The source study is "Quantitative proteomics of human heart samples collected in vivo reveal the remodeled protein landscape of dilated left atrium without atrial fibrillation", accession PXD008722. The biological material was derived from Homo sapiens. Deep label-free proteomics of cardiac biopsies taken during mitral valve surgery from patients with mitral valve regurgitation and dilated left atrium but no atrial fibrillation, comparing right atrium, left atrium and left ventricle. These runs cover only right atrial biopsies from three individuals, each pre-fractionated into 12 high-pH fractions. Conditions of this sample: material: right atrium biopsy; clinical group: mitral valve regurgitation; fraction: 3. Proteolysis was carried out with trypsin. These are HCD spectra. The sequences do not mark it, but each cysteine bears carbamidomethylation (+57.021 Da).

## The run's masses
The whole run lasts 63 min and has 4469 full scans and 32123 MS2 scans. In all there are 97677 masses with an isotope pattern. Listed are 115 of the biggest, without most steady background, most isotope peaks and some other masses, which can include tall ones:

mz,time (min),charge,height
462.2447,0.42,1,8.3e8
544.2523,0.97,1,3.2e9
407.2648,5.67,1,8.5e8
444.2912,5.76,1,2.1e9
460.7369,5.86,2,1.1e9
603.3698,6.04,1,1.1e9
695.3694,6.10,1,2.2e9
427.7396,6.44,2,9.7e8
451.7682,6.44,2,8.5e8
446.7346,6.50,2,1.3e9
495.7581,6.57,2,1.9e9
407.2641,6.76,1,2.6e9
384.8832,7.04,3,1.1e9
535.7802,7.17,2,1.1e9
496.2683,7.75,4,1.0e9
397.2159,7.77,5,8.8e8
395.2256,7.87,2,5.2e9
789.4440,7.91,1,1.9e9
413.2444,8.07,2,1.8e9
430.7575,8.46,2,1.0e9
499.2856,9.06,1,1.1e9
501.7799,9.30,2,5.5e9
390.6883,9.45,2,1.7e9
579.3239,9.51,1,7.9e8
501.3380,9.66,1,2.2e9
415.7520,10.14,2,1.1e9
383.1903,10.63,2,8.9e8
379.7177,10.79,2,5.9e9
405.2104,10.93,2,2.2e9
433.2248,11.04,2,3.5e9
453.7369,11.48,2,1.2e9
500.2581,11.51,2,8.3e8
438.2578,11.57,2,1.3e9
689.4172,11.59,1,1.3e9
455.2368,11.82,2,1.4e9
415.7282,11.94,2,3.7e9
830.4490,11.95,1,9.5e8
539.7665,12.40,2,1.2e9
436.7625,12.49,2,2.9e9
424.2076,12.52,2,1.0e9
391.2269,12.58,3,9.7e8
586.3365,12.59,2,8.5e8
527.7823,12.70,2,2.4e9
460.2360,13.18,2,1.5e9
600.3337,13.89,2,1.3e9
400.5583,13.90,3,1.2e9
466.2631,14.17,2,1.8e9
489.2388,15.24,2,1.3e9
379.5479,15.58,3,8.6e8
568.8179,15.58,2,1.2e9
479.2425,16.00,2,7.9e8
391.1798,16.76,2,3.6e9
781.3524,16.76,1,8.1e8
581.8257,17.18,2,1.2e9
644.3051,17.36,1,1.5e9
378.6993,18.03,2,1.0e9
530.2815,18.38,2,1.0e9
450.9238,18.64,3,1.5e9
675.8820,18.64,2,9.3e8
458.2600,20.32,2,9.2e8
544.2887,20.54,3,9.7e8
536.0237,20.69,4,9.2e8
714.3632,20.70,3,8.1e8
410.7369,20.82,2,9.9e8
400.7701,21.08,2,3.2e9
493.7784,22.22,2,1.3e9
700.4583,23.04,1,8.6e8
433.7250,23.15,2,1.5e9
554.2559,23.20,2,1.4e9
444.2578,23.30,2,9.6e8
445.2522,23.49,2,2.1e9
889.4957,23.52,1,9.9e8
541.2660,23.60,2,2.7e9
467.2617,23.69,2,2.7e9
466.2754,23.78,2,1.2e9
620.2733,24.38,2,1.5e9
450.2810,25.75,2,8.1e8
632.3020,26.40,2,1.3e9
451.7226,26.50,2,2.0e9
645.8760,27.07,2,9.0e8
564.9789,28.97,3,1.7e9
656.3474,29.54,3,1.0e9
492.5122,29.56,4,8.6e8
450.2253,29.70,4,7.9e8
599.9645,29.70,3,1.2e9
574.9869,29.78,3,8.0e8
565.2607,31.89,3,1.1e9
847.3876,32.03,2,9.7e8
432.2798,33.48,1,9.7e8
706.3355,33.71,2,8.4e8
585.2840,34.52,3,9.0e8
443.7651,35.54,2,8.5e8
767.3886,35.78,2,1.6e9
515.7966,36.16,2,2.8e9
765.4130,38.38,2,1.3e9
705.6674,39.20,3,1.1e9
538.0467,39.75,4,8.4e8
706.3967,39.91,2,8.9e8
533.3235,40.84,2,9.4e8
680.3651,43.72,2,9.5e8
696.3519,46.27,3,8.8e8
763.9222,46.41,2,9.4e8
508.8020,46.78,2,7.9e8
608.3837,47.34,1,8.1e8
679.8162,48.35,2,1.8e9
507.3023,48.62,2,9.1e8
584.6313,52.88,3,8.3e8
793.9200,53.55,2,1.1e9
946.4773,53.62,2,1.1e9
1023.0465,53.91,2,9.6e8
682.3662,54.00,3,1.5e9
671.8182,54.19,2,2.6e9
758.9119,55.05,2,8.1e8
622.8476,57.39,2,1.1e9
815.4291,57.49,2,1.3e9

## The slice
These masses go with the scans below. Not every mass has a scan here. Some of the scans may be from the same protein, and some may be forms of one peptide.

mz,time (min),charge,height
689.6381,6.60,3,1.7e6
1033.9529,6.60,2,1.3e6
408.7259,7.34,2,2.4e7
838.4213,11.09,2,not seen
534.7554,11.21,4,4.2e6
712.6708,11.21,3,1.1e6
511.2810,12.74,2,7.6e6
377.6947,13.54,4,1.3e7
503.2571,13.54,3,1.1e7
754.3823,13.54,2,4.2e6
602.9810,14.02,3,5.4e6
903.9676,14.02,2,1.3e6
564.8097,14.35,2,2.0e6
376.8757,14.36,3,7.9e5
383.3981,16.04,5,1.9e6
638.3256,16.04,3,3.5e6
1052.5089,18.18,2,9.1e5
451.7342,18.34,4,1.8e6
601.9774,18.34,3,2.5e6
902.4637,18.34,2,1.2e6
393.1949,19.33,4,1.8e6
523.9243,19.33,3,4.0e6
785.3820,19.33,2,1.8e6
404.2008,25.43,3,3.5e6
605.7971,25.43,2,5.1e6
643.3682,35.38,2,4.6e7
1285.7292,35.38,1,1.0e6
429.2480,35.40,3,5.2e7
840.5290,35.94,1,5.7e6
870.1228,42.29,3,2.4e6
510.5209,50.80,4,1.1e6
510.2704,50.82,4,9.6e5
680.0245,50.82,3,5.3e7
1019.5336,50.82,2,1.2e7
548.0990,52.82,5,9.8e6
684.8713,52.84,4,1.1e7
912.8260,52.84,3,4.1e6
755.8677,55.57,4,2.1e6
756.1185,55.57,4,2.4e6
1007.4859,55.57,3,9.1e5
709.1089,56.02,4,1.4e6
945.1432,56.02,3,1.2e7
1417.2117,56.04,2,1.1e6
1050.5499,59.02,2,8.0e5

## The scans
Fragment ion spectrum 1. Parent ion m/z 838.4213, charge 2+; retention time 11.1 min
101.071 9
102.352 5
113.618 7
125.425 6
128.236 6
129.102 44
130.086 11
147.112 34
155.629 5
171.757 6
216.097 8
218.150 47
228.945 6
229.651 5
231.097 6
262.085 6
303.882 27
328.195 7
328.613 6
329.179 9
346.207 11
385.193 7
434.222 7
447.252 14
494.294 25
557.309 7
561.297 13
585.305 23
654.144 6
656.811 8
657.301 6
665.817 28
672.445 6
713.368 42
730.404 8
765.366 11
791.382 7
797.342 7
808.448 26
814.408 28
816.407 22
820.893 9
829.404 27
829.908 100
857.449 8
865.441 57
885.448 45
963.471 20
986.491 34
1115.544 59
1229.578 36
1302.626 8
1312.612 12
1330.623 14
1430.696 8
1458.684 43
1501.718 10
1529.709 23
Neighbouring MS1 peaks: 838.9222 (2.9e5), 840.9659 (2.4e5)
Fragment assignments: 147.112 is y1, 218.150 is y2, 346.207 is y3, 447.252 is y4, 561.297 is y5, 791.382 is y7, 963.471 is y9, 385.193 is b3, 585.305 is b5, 713.368 is b6, 814.408 is b7, 885.448 is b8, 986.491 is b9, 1115.544 is b10, 1229.578 is b11, 1330.623 is b12, 665.817 is b12++, 1458.684 is b13, 1529.709 is b14, 765.366 is b14++, 129.102 is y1-H2O, 130.086 is y1-NH3, 328.195 is y3-H2O, 329.179 is y3-NH3, 1501.718 is y14-H2O, 434.222 is b8-H2O++, 1312.612 is b12-H2O, 656.811 is b12-H2O++, 657.301 is b12-NH3++, 557.309 is a5, 857.449 is a8, 1302.626 is a12, 1430.696 is a13, 829.404 is p-H2O++, 829.908 is p-NH3++, 216.097 is internal NT, 231.097 is internal TE, 101.071 is immonium Q
Best hit: RNNSLQTATENTQAK - 99%

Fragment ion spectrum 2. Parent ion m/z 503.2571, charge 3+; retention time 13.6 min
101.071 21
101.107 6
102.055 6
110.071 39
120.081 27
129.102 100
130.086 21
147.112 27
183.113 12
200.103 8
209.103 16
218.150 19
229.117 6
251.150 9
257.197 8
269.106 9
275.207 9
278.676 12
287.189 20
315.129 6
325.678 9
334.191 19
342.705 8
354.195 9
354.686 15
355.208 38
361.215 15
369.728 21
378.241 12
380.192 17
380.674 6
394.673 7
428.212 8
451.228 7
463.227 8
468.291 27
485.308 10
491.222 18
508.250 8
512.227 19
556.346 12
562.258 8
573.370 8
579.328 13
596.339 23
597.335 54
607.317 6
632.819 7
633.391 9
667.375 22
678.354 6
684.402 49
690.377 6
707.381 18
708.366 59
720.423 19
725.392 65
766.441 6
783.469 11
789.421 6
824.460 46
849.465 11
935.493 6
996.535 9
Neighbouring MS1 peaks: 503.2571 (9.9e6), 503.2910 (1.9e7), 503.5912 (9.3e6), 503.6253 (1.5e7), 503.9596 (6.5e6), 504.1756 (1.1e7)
Fragment assignments: 147.112 is y1, 275.207 is y2, 633.391 is y6, 720.423 is y7, 849.465 is y8, 996.535 is y9, 632.819 is y11++, 512.227 is b4, 394.673 is b6++, 129.102 is y1-H2O, 130.086 is y1-NH3, 101.107 is immonium K, 102.055 is immonium E, 110.071 is immonium H, 120.081 is immonium F
Best hit: DKMHFESGSTLKK - 99%
Likely also present: KKLDAQVQELHAK [z=3] - 218.150 is y2, 257.197 is b2, 355.208 is y3, 468.291 is y4, 485.308 is b4, 556.346 is b5, 597.335 is y5, 684.402 is b6, 725.392 is y6, 783.469 is b7, 824.460 is y7

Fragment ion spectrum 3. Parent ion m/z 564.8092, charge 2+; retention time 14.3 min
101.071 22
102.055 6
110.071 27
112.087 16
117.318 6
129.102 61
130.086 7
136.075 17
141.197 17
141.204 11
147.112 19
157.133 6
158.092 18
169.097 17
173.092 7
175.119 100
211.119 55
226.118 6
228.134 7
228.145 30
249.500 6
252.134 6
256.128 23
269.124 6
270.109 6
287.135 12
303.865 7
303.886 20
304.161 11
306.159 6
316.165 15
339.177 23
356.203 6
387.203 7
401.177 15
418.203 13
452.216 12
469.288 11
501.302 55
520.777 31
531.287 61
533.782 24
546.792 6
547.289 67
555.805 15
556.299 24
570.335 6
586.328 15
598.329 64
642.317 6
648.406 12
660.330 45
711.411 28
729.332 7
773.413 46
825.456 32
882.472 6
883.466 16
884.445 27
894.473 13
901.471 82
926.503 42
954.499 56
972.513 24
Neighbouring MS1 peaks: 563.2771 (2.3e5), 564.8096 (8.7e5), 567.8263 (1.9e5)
Fragment assignments: 175.119 is y1, 304.161 is y2, 418.203 is y3, 531.287 is y4, 660.330 is y5, 773.413 is y6, 901.471 is y7, 228.145 is b2, 356.203 is b3, 469.288 is b4, 598.329 is b5, 711.411 is b6, 825.456 is b7, 954.499 is b8, 158.092 is y1-NH3, 287.135 is y2-NH3, 401.177 is y3-NH3, 642.317 is y5-H2O, 883.466 is y7-H2O, 884.445 is y7-NH3, 520.777 is y8-NH3++, 211.119 is b2-NH3, 339.177 is b3-NH3, 570.335 is a5, 926.503 is a8, 555.805 is p-H2O++, 556.299 is p-NH3++, 228.134 is internal LN, 101.071 is immonium Q, 102.055 is immonium E, 112.087 is immonium R-NH3
Best hit: ARQLELNER - 99%

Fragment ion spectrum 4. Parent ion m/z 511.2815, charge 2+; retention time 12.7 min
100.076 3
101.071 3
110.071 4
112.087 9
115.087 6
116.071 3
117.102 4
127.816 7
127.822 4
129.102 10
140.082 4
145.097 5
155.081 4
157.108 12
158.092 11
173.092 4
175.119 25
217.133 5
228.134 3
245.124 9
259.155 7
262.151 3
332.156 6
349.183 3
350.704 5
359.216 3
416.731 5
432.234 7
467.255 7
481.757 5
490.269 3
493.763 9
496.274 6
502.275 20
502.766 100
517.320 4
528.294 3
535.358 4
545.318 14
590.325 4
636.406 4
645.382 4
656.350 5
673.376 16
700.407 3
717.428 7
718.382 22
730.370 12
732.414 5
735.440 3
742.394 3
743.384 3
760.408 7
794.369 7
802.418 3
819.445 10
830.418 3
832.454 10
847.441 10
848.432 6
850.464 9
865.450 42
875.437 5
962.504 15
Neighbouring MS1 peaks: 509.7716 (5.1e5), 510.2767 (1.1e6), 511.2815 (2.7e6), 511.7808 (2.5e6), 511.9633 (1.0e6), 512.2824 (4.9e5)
Fragment assignments: 175.119 is y1, 262.151 is y2, 349.183 is y3, 590.325 is y5, 718.382 is y7, 865.450 is y8, 432.234 is b4, 545.318 is b5, 673.376 is b6, 760.408 is b7, 847.441 is b8, 157.108 is y1-H2O, 158.092 is y1-NH3, 245.124 is y2-NH3, 332.156 is y3-NH3, 848.432 is y8-NH3, 528.294 is b5-NH3, 656.350 is b6-NH3, 742.394 is b7-H2O, 743.384 is b7-NH3, 830.418 is b8-NH3, 517.320 is a5, 645.382 is a6, 732.414 is a7, 819.445 is a8, 502.275 is p-H2O++, 502.766 is p-NH3++, 101.071 is immonium Q, 112.087 is immonium R-NH3
Best hit: RFGALQSSR - 99%

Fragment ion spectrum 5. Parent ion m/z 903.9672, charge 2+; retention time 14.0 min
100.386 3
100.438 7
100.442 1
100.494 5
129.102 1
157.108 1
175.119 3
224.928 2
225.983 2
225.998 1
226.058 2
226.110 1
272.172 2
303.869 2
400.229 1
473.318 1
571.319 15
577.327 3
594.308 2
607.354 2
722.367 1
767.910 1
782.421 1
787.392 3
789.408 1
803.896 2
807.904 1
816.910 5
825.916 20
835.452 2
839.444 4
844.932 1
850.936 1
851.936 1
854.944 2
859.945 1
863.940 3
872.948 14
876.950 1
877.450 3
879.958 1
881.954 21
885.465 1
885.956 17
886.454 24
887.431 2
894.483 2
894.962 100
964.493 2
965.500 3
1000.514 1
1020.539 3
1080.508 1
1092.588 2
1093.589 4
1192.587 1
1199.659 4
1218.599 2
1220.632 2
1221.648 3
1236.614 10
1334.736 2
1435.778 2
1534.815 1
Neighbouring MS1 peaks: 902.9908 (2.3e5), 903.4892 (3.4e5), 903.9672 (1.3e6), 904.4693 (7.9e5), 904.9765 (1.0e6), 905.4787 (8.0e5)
Fragment assignments: 175.119 is y1, 577.327 is y5, 1020.539 is y9, 1236.614 is y11, 825.916 is y15++, 571.319 is b5, 787.392 is b7, 1000.514 is b9, 816.910 is b15++, 157.108 is y1-H2O, 789.408 is y7-H2O, 1218.599 is y11-H2O, 807.904 is b15-H2O++, 894.962 is p-H2O++
Best hit: RTVVDSEGRTETTVTR - 90%

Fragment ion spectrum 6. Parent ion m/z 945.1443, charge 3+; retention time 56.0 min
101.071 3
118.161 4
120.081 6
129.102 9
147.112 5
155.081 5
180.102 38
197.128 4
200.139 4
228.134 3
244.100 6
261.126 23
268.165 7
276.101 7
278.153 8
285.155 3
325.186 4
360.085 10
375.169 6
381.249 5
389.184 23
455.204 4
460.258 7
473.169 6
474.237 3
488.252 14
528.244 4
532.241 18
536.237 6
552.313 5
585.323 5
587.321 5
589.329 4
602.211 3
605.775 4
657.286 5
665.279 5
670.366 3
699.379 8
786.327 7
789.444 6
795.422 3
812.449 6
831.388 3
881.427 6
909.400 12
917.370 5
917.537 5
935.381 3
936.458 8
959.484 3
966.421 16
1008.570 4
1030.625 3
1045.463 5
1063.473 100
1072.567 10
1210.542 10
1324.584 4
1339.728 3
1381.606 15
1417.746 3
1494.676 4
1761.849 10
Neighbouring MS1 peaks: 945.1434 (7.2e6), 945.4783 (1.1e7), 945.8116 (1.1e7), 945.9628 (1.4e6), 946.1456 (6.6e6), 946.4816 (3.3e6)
Fragment assignments: 147.112 is y1, 278.153 is y2, 536.237 is y4, 665.279 is y5, 909.400 is y7, 455.204 is y7++, 966.421 is y8, 1063.473 is y9, 532.241 is y9++, 1210.542 is y10, 605.775 is y10++, 1324.584 is y11, 1381.606 is y12, 1761.849 is y16, 881.427 is y16++, 261.126 is b2, 389.184 is b3, 488.252 is b4, 587.321 is b5, 831.388 is b7, 959.484 is b8, 1072.567 is b9, 1339.728 is b12, 670.366 is b12++, 129.102 is y1-H2O, 1045.463 is y9-H2O, 197.128 is b2-CH4SO, 325.186 is b3-CH4SO, 1008.570 is b9-CH4SO, 460.258 is a4, 155.081 is internal PG, 200.139 is internal QV-CO, 228.134 is internal QV, 268.165 is internal LPG, 276.101 is internal M[Oxidation]Q, 285.155 is internal LGN, 375.169 is internal M[Oxidation]QV, 381.249 is internal LPGL, 474.237 is internal M[Oxidation]QVV, 528.244 is internal PGPFE, 552.313 is internal PGLLGN, 657.286 is internal PGPFEE, 101.071 is immonium Q, 120.081 is immonium F
Best hit: IM[Oxidation]QVVDEKLPGLLGNFPGPFEEEMK - 99%

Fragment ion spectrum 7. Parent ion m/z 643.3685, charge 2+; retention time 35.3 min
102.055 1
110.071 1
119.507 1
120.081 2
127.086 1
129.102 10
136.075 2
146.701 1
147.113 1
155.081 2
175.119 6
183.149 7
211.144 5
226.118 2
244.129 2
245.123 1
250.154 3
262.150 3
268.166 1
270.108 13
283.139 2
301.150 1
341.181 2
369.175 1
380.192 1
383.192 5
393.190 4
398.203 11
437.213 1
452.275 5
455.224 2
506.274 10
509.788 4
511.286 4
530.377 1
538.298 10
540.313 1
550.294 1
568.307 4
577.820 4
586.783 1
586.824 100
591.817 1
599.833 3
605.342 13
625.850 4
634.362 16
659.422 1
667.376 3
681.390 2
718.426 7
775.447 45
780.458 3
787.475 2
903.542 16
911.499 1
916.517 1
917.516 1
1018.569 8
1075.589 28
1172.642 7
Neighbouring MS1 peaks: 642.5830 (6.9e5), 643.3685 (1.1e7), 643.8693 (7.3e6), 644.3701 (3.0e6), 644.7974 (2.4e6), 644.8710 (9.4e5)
Fragment assignments: 175.119 is y1, 262.150 is y2, 393.190 is y3, 506.274 is y4, 605.342 is y5, 718.426 is y6, 775.447 is y7, 903.542 is y8, 452.275 is y8++, 1018.569 is y9, 509.788 is y9++, 1075.589 is y10, 538.298 is y10++, 1172.642 is y11, 586.824 is y11++, 211.144 is b2, 268.166 is b3, 383.192 is b4, 511.286 is b5, 568.307 is b6, 681.390 is b7, 780.458 is b8, 245.123 is y2-NH3, 577.820 is y11-H2O++, 250.154 is b3-H2O, 550.294 is b6-H2O, 183.149 is a2, 540.313 is a6, 634.362 is p-H2O++, 127.086 is internal PG-CO, 155.081 is internal PG, 244.129 is internal DK, 270.108 is internal PGD, 301.150 is internal GDK, 398.203 is internal PGDK, 455.224 is internal PGDKG
Best hit: LPGDKGLVLMSR - 99%

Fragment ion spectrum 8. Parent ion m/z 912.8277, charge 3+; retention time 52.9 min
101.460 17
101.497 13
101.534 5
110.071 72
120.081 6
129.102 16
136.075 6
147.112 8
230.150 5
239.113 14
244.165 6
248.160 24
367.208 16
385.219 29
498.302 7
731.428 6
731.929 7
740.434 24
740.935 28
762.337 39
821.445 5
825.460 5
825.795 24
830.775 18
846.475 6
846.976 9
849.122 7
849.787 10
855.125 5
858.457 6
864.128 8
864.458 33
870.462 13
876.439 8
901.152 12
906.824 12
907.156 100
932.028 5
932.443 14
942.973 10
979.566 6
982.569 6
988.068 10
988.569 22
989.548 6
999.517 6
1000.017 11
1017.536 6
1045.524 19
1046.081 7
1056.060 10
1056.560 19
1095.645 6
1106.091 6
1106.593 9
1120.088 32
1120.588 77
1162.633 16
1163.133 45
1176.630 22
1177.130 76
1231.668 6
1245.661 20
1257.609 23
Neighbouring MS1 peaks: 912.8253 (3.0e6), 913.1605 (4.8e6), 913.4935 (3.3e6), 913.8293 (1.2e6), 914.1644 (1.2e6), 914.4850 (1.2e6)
Fragment assignments: 147.112 is y1, 248.160 is y2, 385.219 is y3, 498.302 is y4, 740.434 is y13++, 846.475 is y15++, 988.068 is y18++, 825.460 is y22+++, 762.337 is b6, 932.443 is b8, 1045.524 is b9, 1257.609 is b11, 942.973 is b17++, 999.517 is b18++, 1056.060 is b19++, 1120.088 is b20++, 1176.630 is b21++, 129.102 is y1-H2O, 230.150 is y2-H2O, 367.208 is y3-H2O, 731.428 is y13-H2O++, 1017.536 is a9, 906.824 is p-H2O+++, 907.156 is p-NH3+++, 239.113 is internal HT, 110.071 is immonium H, 120.081 is immonium F, 731.929 is y13-H2O++ 13C, 740.935 is y13++ 13C, 846.976 is y15++ 13C, 988.569 is y18++ 13C, 1000.017 is b18++ 13C, 1056.560 is b19++ 13C, 1120.588 is b20++ 13C
Best hit: FDREVDIGIPDATGRLEILQIHTK - 90%

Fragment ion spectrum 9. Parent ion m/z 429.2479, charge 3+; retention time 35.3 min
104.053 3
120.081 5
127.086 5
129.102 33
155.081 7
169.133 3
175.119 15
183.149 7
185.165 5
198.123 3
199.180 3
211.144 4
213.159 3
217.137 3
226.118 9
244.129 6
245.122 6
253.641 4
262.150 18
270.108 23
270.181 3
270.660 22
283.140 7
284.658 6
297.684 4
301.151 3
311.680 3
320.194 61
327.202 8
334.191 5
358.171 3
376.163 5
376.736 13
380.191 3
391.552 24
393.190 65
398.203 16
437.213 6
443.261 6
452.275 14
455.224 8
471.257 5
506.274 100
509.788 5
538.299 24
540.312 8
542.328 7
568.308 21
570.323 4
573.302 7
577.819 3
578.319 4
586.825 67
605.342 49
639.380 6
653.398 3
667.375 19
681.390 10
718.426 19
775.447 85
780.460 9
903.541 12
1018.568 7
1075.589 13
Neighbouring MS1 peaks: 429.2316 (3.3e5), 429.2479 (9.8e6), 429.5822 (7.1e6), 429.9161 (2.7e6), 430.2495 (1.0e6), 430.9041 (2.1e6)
Same neutral mass as scan 7, in a different charge state and at about the same time. The peaks in common include that scan's y7, y8, y8++, y9, y9++, y10, y10++ and y11++.
Fragment assignments: 175.119 is y1, 262.150 is y2, 393.190 is y3, 506.274 is y4, 253.641 is y4++, 605.342 is y5, 718.426 is y6, 775.447 is y7, 903.541 is y8, 452.275 is y8++, 1018.568 is y9, 509.788 is y9++, 1075.589 is y10, 538.299 is y10++, 586.825 is y11++, 391.552 is y11+++, 211.144 is b2, 568.308 is b6, 284.658 is b6++, 681.390 is b7, 780.460 is b8, 245.122 is y2-NH3, 376.163 is y3-NH3, 577.819 is y11-H2O++, 183.149 is a2, 540.312 is a6, 653.398 is a7, 127.086 is internal PG-CO, 155.081 is internal PG, 185.165 is internal LV-CO, 213.159 is internal LV, 244.129 is internal DK, 270.108 is internal PGD, 270.181 is internal GLV, 301.151 is internal GDK, 358.171 is internal GDKG, 398.203 is internal PGDK, 455.224 is internal PGDKG, 104.053 is immonium M, 578.319 is y11-H2O++ 13C
Best hit: LPGDKGLVLMSR - 99%

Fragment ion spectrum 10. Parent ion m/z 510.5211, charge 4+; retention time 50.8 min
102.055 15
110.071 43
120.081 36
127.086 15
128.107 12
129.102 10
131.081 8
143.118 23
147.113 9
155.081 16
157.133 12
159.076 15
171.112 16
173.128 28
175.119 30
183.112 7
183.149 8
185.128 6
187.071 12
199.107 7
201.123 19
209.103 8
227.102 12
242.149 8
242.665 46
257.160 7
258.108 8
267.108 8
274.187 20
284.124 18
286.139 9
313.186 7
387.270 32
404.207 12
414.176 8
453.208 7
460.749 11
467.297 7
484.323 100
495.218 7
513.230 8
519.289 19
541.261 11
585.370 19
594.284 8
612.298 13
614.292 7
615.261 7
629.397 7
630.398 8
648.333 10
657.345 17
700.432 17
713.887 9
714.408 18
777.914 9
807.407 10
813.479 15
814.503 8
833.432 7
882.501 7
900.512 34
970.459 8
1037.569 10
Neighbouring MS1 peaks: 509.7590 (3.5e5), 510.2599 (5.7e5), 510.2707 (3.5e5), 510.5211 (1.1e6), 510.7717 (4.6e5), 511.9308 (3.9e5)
Fragment assignments: 175.119 is y1, 274.187 is y2, 387.270 is y3, 484.323 is y4, 242.665 is y4++, 585.370 is y5, 714.408 is y6, 813.479 is y7, 900.512 is y8, 1037.569 is y9, 519.289 is y9++, 657.345 is y11++, 713.887 is y12++, 777.914 is y14++, 201.123 is b2, 541.261 is b6, 612.298 is b7, 257.160 is y2-NH3, 467.297 is y4-NH3, 882.501 is y8-H2O, 648.333 is y11-H2O++, 833.432 is y15-H2O++, 183.112 is b2-H2O, 594.284 is b7-H2O, 173.128 is a2, 127.086 is internal GP-CO, 131.081 is internal TG-CO, 155.081 is internal GP, 157.133 is internal AL-CO, 159.076 is internal TG, 171.112 is internal TP-CO, 185.128 is internal AL, 187.071 is internal EG, 199.107 is internal TP, 227.102 is internal PE, 242.149 is internal GAL, 258.108 is internal EGA, 267.108 is internal EH, 284.124 is internal GPE, 414.176 is internal FEH, 453.208 is internal EHSV, 102.055 is immonium E, 110.071 is immonium H, 120.081 is immonium F
Best hit: VTGPEGALFEHSVETPLVR at M+1 - 99%

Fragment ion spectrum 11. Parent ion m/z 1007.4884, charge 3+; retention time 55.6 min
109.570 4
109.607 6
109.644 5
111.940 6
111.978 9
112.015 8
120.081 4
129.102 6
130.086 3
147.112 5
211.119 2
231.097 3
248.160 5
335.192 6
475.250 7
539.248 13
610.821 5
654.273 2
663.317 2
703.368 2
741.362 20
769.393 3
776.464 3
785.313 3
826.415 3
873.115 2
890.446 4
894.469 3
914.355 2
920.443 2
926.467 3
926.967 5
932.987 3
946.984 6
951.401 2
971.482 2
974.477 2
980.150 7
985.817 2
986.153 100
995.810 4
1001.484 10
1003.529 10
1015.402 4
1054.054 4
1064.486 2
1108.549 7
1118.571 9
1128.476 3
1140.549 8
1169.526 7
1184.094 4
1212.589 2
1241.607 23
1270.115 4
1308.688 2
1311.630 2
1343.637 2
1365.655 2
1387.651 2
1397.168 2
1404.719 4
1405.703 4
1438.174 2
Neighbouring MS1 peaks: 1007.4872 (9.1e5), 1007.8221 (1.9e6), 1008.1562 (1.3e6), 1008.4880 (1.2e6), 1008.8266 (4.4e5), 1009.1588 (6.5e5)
Fragment assignments: 147.112 is y1, 248.160 is y2, 335.192 is y3, 539.248 is y5, 654.273 is y6, 785.313 is y7, 914.355 is y8, 1015.402 is y9, 926.467 is y16++, 1140.549 is y22++, 1397.168 is y28++, 741.362 is b8, 1169.526 is b14, 663.317 is b15++, 769.393 is b17++, 826.415 is b18++, 890.446 is b19++, 946.984 is b20++, 1003.529 is b21++, 1054.054 is b22++, 1118.571 is b23++, 1184.094 is b24++, 1241.607 is b25++, 1270.115 is b26++, 1343.637 is b27++, 129.102 is y1-H2O, 130.086 is y1-NH3, 475.250 is y5-CH4SO, 951.401 is y9-CH4SO, 1064.486 is y10-CH4SO, 894.469 is y16-CH4SO++, 1108.549 is y22-CH4SO++, 211.119 is b2-NH3, 986.153 is p-CH4SO+++, 1001.484 is p-H2O+++, 231.097 is internal TE, 926.967 is y16++ 13C
Best hit: ARGGNIGDGGGAADRVINQILTEMDGM[Oxidation]STK - 99%

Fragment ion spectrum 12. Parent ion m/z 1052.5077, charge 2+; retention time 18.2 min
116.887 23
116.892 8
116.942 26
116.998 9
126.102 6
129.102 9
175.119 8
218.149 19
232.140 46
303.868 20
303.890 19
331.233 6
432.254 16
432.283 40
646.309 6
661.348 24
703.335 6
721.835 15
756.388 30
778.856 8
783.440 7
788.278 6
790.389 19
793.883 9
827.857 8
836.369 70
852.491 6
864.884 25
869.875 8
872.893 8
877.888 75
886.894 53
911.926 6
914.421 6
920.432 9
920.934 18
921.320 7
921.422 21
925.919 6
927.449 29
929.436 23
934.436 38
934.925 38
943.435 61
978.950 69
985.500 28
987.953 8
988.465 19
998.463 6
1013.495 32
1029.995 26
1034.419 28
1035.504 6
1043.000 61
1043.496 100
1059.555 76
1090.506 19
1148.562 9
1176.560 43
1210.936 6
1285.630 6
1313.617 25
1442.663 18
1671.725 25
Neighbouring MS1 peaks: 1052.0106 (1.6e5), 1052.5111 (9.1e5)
Fragment assignments: 218.149 is y2, 331.233 is y3, 432.283 is y4, 661.348 is y6, 790.389 is y7, 927.449 is y8, 1090.506 is y9, 646.309 is b6, 703.335 is b7, 914.421 is b9, 1013.495 is b10, 1176.560 is b11, 1313.617 is b12, 1442.663 is b13, 721.835 is b13++, 778.856 is b14++, 1671.725 is b15, 836.369 is b15++, 886.894 is b16++, 943.435 is b17++, 978.950 is b18++, 129.102 is y1-H2O, 827.857 is b15-NH3++, 877.888 is b16-H2O++, 934.436 is b17-H2O++, 934.925 is b17-NH3++, 985.500 is a10, 1148.562 is a11, 1285.630 is a12, 1043.000 is p-H2O++, 1043.496 is p-NH3++
Best hit: RETTGTGPNVYHENDTIAK at M+1 - 99%

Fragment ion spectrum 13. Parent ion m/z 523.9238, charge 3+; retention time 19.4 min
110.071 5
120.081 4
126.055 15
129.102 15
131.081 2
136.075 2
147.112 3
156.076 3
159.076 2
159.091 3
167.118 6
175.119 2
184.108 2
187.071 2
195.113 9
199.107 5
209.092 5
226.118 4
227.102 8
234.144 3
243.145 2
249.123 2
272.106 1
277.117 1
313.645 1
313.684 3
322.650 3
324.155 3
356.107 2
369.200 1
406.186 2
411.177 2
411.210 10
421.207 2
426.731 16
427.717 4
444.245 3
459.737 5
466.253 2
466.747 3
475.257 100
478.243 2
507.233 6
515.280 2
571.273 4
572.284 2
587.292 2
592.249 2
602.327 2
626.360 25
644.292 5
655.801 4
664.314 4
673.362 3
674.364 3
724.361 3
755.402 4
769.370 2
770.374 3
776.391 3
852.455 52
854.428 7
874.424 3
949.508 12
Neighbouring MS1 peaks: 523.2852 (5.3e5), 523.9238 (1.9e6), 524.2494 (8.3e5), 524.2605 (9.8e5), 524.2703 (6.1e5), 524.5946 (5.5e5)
Fragment assignments: 175.119 is y1, 406.186 is y3, 507.233 is y4, 644.292 is y5, 322.650 is y5++, 854.428 is y7, 427.717 is y7++, 478.243 is y8++, 571.273 is y10++, 664.314 is y11++, 243.145 is b2, 313.645 is y5-H2O++, 655.801 is y11-NH3++, 226.118 is b2-NH3, 411.210 is b3-H2O, 110.071 is immonium H, 159.091 is immonium W
Best hit: NKWGETPLHTACR - 99%

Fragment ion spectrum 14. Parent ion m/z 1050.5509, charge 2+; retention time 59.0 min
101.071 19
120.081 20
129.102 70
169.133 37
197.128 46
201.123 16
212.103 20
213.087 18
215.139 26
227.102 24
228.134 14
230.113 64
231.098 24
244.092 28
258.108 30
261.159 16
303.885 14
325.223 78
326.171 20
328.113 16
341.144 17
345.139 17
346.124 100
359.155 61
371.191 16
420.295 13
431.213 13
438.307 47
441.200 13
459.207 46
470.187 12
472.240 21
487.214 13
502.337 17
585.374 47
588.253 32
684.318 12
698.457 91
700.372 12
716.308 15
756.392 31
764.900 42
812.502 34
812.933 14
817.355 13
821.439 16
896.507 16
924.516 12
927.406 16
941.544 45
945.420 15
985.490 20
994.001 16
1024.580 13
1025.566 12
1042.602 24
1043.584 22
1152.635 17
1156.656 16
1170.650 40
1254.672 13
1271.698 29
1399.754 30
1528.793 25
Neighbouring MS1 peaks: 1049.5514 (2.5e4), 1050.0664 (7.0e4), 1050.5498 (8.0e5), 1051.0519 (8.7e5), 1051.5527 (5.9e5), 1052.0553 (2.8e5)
Fragment assignments: 1271.698 is y10, 1399.754 is y11, 700.372 is y11++, 821.439 is y13++, 459.207 is b4, 588.253 is b5, 985.490 is b8, 129.102 is y1-H2O, 1254.672 is y10-NH3, 812.933 is y13-NH3++, 441.200 is b4-H2O, 215.139 is a2, 431.213 is a4, 101.071 is immonium Q
Best hit: ELSEQ[Deamidated]IQRALQLEEERK - 55% / none of these - 45%

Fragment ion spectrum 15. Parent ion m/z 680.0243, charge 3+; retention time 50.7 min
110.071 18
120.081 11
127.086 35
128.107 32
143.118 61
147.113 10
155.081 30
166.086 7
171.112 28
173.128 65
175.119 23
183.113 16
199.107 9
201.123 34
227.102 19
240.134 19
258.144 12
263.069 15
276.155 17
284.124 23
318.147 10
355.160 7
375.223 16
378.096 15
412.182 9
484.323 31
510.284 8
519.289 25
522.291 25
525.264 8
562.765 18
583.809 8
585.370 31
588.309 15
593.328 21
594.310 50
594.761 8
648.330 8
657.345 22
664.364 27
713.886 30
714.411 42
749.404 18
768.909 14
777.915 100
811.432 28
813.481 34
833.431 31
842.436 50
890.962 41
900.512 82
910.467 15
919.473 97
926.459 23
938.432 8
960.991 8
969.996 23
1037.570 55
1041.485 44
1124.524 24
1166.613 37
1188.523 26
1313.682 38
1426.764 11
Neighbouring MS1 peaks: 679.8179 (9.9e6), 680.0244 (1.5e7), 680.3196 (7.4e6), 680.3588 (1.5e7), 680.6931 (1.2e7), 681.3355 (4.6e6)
Fragment assignments: 175.119 is y1, 484.323 is y4, 585.370 is y5, 714.411 is y6, 813.481 is y7, 900.512 is y8, 1037.570 is y9, 519.289 is y9++, 1166.613 is y10, 583.809 is y10++, 1313.682 is y11, 657.345 is y11++, 1426.764 is y12, 713.886 is y12++, 749.404 is y13++, 777.915 is y14++, 842.436 is y15++, 890.962 is y16++, 594.310 is y16+++, 919.473 is y17++, 969.996 is y18++, 201.123 is b2, 258.144 is b3, 510.284 is y9-H2O++, 768.909 is y14-H2O++, 833.431 is y15-H2O++, 910.467 is y17-H2O++, 960.991 is y18-H2O++, 183.113 is b2-H2O, 240.134 is b3-H2O, 173.128 is a2, 127.086 is internal GP-CO, 155.081 is internal GP, 199.107 is internal TP, 227.102 is internal PE, 284.124 is internal GPE, 355.160 is internal PEGA, 110.071 is immonium H, 120.081 is immonium F
Best hit: VTGPEGALFEHSVETPLVR - 99%
Likely also present: AVM[Oxidation]DDFAAFVEK [z=2] - 147.113 is y1, 171.112 is b2, 276.155 is y2, 318.147 is b3, 375.223 is y3, 522.291 is y4, 593.328 is y5, 664.364 is y6, 811.432 is y7, 926.459 is y8, 1041.485 is y9, 1188.523 is y10

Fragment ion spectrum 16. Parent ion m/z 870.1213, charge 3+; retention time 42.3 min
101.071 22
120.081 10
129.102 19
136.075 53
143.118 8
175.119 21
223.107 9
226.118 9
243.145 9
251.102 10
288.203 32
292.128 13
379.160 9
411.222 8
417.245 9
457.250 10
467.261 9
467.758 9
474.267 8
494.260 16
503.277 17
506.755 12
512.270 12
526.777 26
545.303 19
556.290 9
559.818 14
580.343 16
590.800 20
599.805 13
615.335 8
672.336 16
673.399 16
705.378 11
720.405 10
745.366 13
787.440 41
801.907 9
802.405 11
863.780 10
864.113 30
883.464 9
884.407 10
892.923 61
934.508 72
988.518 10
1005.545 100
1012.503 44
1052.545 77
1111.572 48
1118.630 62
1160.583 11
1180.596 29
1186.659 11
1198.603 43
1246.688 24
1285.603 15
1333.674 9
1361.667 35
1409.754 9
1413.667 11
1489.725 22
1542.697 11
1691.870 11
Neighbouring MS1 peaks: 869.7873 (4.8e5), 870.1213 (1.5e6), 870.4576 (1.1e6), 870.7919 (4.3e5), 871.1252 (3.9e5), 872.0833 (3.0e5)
Fragment assignments: 175.119 is y1, 288.203 is y2, 417.245 is y3, 545.303 is y4, 673.399 is y5, 787.440 is y6, 934.508 is y7, 467.758 is y7++, 1005.545 is y8, 503.277 is y8++, 1118.630 is y9, 559.818 is y9++, 1246.688 is y10, 1409.754 is y11, 705.378 is y11++, 883.464 is b8, 1012.503 is b9, 506.755 is b9++, 1111.572 is b10, 556.290 is b10++, 1198.603 is b11, 599.805 is b11++, 1361.667 is b12, 1489.725 is b13, 745.366 is b13++, 801.907 is b14++, 1160.583 is b20++, 988.518 is y8-NH3, 615.335 is y10-NH3++, 1180.596 is b11-H2O, 590.800 is b11-H2O++, 672.336 is b12-H2O++, 143.118 is a2, 1333.674 is a12, 863.780 is p-H2O+++, 864.113 is p-NH3+++, 223.107 is internal SY-CO, 243.145 is internal NK, 251.102 is internal SY, 292.128 is internal YQ, 379.160 is internal SYQ, 101.071 is immonium Q, 120.081 is immonium F, 136.075 is immonium Y, 802.405 is b14++ 13C
Best hit: VAQGIREEEVSYQLAFNKQELR at M+1 - 99%

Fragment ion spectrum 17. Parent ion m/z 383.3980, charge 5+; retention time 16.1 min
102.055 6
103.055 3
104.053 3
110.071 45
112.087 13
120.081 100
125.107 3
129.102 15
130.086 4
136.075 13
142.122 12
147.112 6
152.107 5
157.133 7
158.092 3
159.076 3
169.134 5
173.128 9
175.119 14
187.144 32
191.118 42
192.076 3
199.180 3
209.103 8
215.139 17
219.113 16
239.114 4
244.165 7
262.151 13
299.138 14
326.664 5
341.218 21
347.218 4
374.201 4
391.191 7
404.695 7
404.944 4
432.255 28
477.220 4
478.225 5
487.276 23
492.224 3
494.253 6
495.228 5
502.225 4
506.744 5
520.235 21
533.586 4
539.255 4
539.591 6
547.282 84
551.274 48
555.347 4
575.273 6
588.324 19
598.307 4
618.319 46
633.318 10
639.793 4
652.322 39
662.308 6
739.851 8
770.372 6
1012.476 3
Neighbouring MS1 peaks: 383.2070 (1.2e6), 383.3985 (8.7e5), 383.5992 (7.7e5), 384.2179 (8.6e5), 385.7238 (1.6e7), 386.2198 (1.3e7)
Fragment assignments: 175.119 is y1, 262.151 is y2, 391.191 is y3, 520.235 is y4, 633.318 is y5, 770.372 is y6, 1012.476 is y8, 506.744 is y8++, 575.273 is y9++, 639.793 is y10++, 739.851 is y12++, 539.255 is y13+++, 551.274 is b14+++, 158.092 is y1-NH3, 502.225 is y4-H2O, 199.180 is a2, 102.055 is immonium E, 110.071 is immonium H, 112.087 is immonium R-NH3, 539.591 is y13+++ 13C
Best hit: ILAHSIEHNQHIEESR - 99%

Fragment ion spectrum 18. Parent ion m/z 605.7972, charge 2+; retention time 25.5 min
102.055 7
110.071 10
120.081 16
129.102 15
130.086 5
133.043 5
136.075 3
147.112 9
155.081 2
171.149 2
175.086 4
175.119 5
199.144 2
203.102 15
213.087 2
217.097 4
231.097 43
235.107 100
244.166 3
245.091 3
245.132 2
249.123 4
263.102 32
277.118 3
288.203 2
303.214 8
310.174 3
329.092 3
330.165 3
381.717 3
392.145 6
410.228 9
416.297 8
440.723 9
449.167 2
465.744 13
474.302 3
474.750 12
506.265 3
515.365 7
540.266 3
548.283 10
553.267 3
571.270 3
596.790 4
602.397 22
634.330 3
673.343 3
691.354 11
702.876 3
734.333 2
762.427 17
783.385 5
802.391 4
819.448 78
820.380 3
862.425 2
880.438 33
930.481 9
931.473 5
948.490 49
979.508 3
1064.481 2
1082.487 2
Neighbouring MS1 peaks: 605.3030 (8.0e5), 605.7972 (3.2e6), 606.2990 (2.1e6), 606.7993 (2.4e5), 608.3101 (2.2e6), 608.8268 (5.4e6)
Fragment assignments: 147.112 is y1, 303.214 is y2, 416.297 is y3, 515.365 is y4, 602.397 is y5, 762.427 is y6, 381.717 is y6++, 819.448 is y7, 410.228 is y7++, 948.490 is y8, 474.750 is y8++, 548.283 is y9++, 263.102 is b2, 392.145 is b3, 449.167 is b4, 1064.481 is b9, 129.102 is y1-H2O, 130.086 is y1-NH3, 930.481 is y8-H2O, 931.473 is y8-NH3, 465.744 is y8-H2O++, 245.091 is b2-H2O, 235.107 is a2, 596.790 is p-H2O++, 249.123 is internal FE-CO, 277.118 is internal FE, 102.055 is immonium E, 120.081 is immonium F, 133.043 is immonium C(cam)
Best hit: DFEGCSVLRK - 99%

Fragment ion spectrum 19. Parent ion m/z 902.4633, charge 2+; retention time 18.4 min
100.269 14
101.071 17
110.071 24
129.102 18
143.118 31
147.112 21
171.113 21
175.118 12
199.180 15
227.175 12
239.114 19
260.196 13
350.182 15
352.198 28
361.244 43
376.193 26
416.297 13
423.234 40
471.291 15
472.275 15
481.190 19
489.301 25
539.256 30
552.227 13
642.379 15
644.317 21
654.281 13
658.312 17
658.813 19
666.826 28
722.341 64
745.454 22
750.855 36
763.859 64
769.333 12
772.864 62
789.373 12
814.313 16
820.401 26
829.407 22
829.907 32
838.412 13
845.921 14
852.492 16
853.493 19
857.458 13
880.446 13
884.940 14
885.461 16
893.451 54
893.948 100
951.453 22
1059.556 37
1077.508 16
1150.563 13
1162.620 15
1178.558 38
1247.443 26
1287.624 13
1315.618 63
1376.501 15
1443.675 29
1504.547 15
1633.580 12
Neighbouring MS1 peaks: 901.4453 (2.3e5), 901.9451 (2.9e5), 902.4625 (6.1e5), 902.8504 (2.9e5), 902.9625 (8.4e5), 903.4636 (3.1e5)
Fragment assignments: 147.112 is y1, 260.196 is y2, 361.244 is y3, 489.301 is y4, 789.373 is y12++, 845.921 is y13++, 227.175 is b2, 1077.508 is b8, 539.256 is b8++, 1178.558 is b9, 1315.618 is b10, 658.312 is b10++, 1443.675 is b11, 722.341 is b11++, 772.864 is b12++, 829.407 is b13++, 129.102 is y1-H2O, 471.291 is y4-H2O, 472.275 is y4-NH3, 763.859 is b12-H2O++, 820.401 is b13-H2O++, 199.180 is a2, 1150.563 is a9, 1287.624 is a10, 893.451 is p-H2O++, 893.948 is p-NH3++, 239.114 is internal TH, 101.071 is immonium Q, 110.071 is immonium H, 658.813 is b10++ 13C, 829.907 is b13++ 13C
Best hit: ILQCYRENTHQTLK - 99%

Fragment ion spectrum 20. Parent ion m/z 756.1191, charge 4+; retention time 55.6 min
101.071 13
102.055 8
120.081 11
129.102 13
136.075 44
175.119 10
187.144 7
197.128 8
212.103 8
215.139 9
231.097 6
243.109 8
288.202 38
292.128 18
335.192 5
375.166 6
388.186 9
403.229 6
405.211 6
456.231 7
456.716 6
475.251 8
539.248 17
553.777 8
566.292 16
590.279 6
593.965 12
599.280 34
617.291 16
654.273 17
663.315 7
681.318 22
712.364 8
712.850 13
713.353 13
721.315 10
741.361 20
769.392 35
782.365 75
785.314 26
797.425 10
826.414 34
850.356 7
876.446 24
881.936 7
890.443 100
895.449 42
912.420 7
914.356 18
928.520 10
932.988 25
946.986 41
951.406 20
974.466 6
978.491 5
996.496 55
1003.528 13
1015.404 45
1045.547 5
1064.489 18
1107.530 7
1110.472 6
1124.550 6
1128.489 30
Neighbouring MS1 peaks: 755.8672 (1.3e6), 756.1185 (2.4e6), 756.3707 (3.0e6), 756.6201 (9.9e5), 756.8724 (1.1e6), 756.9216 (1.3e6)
Fragment assignments: 335.192 is y3, 539.248 is y5, 654.273 is y6, 785.314 is y7, 914.356 is y8, 1015.404 is y9, 1128.489 is y10, 456.231 is b5, 741.361 is b8, 912.420 is b11, 456.716 is b11++, 663.315 is b15++, 712.850 is b16++, 769.392 is b17++, 826.414 is b18++, 890.443 is b19++, 593.965 is b19+++, 946.986 is b20++, 1003.528 is b21++, 129.102 is y1-H2O, 475.251 is y5-CH4SO, 590.279 is y6-CH4SO, 721.315 is y7-CH4SO, 850.356 is y8-CH4SO, 951.406 is y9-CH4SO, 1064.489 is y10-CH4SO, 1110.472 is y10-H2O, 881.936 is b19-NH3++, 1045.547 is b22-NH3++, 187.144 is internal LT-CO, 197.128 is internal LT-H2O, 215.139 is internal LT, 231.097 is internal TE, 243.109 is internal NQ, 101.071 is immonium Q, 102.055 is immonium E, 713.353 is b16++ 13C
Best hit: ARGGNIGDGGGAADRVINQILTEMDGM[Oxidation]STK at M+1 - 99%

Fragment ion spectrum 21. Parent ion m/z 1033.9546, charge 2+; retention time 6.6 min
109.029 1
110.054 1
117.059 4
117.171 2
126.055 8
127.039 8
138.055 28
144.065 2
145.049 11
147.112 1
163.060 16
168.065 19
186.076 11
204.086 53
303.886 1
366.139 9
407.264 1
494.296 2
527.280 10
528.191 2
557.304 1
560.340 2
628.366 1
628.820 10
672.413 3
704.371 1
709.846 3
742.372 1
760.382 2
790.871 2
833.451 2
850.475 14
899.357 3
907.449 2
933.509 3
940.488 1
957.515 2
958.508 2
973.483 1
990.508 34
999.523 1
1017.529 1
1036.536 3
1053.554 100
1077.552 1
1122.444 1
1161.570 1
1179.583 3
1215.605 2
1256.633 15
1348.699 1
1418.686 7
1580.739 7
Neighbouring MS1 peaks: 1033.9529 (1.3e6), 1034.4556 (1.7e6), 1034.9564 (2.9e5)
Fragment assignments: 147.112 is y1, 494.296 is y4, 557.304 is b5, 704.371 is b6, 138.055 is ox HexNAc fragment, 144.065 is ox HexNAc fragment, 168.065 is ox HexNAc-2H2O, 186.076 is ox HexNAc-H2O, 204.086 is ox HexNAc, 366.139 is ox HexHexNAc, 527.280 is Y1++, 528.191 is ox Hex2HexNAc, 628.820 is Y2++, 709.846 is Y3++, 790.871 is Y4++, 850.475 is Y0, 1053.554 is Y1, 1256.633 is Y2, 1418.686 is Y3, 1580.739 is Y4
Best hit: NN[Glycan:HexNAc2Hex5]KTVFK - 90%

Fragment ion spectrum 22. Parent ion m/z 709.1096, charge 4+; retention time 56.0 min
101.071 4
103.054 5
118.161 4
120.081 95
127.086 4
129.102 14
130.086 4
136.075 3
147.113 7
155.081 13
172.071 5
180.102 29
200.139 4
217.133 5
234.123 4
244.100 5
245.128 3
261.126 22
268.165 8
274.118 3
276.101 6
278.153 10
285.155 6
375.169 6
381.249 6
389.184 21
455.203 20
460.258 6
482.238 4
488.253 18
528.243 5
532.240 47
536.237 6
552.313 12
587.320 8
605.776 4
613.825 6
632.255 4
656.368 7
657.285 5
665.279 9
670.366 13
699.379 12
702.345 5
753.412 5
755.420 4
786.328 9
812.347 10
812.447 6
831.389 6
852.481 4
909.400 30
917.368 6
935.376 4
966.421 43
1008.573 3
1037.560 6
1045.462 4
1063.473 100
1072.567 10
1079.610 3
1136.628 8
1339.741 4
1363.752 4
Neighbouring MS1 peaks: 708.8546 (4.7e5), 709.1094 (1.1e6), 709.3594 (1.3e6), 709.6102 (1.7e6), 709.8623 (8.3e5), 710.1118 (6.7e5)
Same neutral mass as scan 6, at another charge and at about the same time. Shared peaks include that scan's y4, y5, y7, y7++, y8, y9, y9++ and y10++.
Fragment assignments: 147.113 is y1, 278.153 is y2, 536.237 is y4, 665.279 is y5, 812.347 is y6, 909.400 is y7, 455.203 is y7++, 966.421 is y8, 1063.473 is y9, 532.240 is y9++, 605.776 is y10++, 261.126 is b2, 389.184 is b3, 488.253 is b4, 587.320 is b5, 702.345 is b6, 831.389 is b7, 1072.567 is b9, 613.825 is b11++, 670.366 is b12++, 755.420 is b14++, 812.447 is b15++, 129.102 is y1-H2O, 130.086 is y1-NH3, 1045.462 is y9-H2O, 1008.573 is b9-CH4SO, 460.258 is a4, 127.086 is internal PG-CO, 155.081 is internal PG, 172.071 is internal GN, 217.133 is internal FP-CO, 245.128 is internal FP, 268.165 is internal LPG, 276.101 is internal M[Oxidation]Q, 285.155 is internal LGN, 375.169 is internal M[Oxidation]QV, 381.249 is internal LPGL, 528.243 is internal PGPFE, 552.313 is internal PGLLGN, 632.255 is internal PFEEE, 657.285 is internal PGPFEE, 101.071 is immonium Q, 120.081 is immonium F
Best hit: IM[Oxidation]QVVDEKLPGLLGNFPGPFEEEMK - 99%

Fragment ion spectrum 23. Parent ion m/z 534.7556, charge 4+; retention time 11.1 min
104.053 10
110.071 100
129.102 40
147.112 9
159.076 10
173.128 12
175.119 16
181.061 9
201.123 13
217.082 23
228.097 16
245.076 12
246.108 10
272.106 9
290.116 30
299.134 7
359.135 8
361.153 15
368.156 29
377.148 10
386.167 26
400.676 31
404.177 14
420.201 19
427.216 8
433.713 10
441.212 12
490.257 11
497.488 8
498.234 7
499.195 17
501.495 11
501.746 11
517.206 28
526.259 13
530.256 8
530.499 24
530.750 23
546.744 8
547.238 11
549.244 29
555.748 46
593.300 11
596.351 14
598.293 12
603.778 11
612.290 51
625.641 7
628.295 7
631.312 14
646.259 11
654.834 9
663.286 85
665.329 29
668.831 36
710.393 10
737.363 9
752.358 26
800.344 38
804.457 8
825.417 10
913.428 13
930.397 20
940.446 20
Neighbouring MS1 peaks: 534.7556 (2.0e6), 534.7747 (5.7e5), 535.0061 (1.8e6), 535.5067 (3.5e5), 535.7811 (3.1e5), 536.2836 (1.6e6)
Fragment assignments: 175.119 is y1, 420.201 is y3, 549.244 is y4, 663.286 is y5, 800.344 is y6, 400.676 is y6++, 913.428 is y7, 628.295 is y10++, 593.300 is y14+++, 631.312 is y15+++, 245.076 is b2, 441.212 is b7++, 498.234 is b8++, 555.748 is b9++, 612.290 is b10++, 668.831 is b11++, 737.363 is b12++, 646.259 is y5-NH3, 546.744 is b9-H2O++, 547.238 is b9-NH3++, 603.778 is b10-NH3++, 217.082 is a2, 530.256 is p-H2O++++, 530.499 is p-NH3++++, 104.053 is immonium M, 110.071 is immonium H, 530.750 is p-NH3++++ 13C
Best hit: DENKRTHNDIIHNENMR - 99%

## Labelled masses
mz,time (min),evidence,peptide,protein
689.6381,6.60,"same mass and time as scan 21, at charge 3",NN[Glycan:HexNAc2Hex5]KTVFK,ASAH1
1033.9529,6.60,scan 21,NN[Glycan:HexNAc2Hex5]KTVFK,ASAH1
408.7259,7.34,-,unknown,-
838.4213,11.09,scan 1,RNNSLQTATENTQAK,a variant or close relative of FKBP15
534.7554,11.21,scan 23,DENKRTHNDIIHNENMR,EZR
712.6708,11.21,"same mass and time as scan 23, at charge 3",DENKRTHNDIIHNENMR,EZR
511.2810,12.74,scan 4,RFGALQSSR,PDPR
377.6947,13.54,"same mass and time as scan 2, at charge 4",DKMHFESGSTLKK,UCHL3
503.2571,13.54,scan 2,DKMHFESGSTLKK,UCHL3
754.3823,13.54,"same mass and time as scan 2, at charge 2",DKMHFESGSTLKK,UCHL3
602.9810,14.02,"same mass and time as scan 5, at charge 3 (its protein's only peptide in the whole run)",RTVVDSEGRTETTVTR,HAX1 (rests on one peptide)
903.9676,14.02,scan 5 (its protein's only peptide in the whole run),RTVVDSEGRTETTVTR,HAX1 (rests on one peptide)
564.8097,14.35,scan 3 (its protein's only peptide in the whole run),ARQLELNER,VEGFA (rests on one peptide)
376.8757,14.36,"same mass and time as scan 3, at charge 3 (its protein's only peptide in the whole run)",ARQLELNER,VEGFA (rests on one peptide)
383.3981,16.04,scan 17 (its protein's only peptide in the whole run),ILAHSIEHNQHIEESR,SAMD4A (rests on one peptide)
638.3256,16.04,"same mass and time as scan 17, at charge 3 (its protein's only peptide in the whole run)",ILAHSIEHNQHIEESR,SAMD4A (rests on one peptide)
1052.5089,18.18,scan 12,RETTGTGPNVYHENDTIAK at M+1,VPS26B
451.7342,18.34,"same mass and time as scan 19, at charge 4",ILQCYRENTHQTLK,CHCHD3
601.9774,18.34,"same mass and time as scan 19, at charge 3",ILQCYRENTHQTLK,CHCHD3
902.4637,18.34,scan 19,ILQCYRENTHQTLK,CHCHD3
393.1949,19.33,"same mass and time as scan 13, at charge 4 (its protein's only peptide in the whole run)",NKWGETPLHTACR,ANKFY1 (rests on one peptide)
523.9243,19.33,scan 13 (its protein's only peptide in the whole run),NKWGETPLHTACR,ANKFY1 (rests on one peptide)
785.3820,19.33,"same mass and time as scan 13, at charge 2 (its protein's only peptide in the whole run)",NKWGETPLHTACR,ANKFY1 (rests on one peptide)
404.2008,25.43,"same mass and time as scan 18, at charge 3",DFEGCSVLRK,PTPN23
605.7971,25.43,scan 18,DFEGCSVLRK,PTPN23
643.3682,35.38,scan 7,LPGDKGLVLMSR,CANX
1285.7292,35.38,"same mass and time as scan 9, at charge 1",LPGDKGLVLMSR,CANX
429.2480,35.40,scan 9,LPGDKGLVLMSR,CANX
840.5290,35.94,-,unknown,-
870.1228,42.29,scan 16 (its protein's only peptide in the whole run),VAQGIREEEVSYQLAFNKQELR at M+1,EXOC1 (rests on one peptide)
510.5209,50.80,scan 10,VTGPEGALFEHSVETPLVR at M+1,SGCG
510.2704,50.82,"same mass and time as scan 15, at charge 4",VTGPEGALFEHSVETPLVR,SGCG
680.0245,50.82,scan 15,VTGPEGALFEHSVETPLVR,SGCG
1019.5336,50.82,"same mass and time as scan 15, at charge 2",VTGPEGALFEHSVETPLVR,SGCG
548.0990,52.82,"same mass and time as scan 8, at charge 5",FDREVDIGIPDATGRLEILQIHTK,VCP
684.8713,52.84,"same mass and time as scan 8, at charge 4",FDREVDIGIPDATGRLEILQIHTK,VCP
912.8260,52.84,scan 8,FDREVDIGIPDATGRLEILQIHTK,VCP
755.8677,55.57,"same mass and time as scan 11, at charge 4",ARGGNIGDGGGAADRVINQILTEMDGM[Oxidation]STK,VCP
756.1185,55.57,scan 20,ARGGNIGDGGGAADRVINQILTEMDGM[Oxidation]STK at M+1,VCP
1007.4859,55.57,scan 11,ARGGNIGDGGGAADRVINQILTEMDGM[Oxidation]STK,VCP
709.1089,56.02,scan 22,IM[Oxidation]QVVDEKLPGLLGNFPGPFEEEMK,ASAH1
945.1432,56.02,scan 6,IM[Oxidation]QVVDEKLPGLLGNFPGPFEEEMK,ASAH1
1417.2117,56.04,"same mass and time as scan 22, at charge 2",IM[Oxidation]QVVDEKLPGLLGNFPGPFEEEMK,ASAH1
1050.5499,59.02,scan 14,ELSEQ[Deamidated]IQRALQLEEERK (uncertain),"EZR, if the peptide is right"

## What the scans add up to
- Scans 6, 21 and 22: 2 peptides of Acid ceramidase (ASAH1, Q13510). These scans cover residues 93-117 and 194-200 of its 395 residues.
- Scans 8, 11 and 20: 2 peptides of Transitional endoplasmic reticulum ATPase (VCP, P55072). These scans cover residues 363-386 and 585-614 of its 806 residues.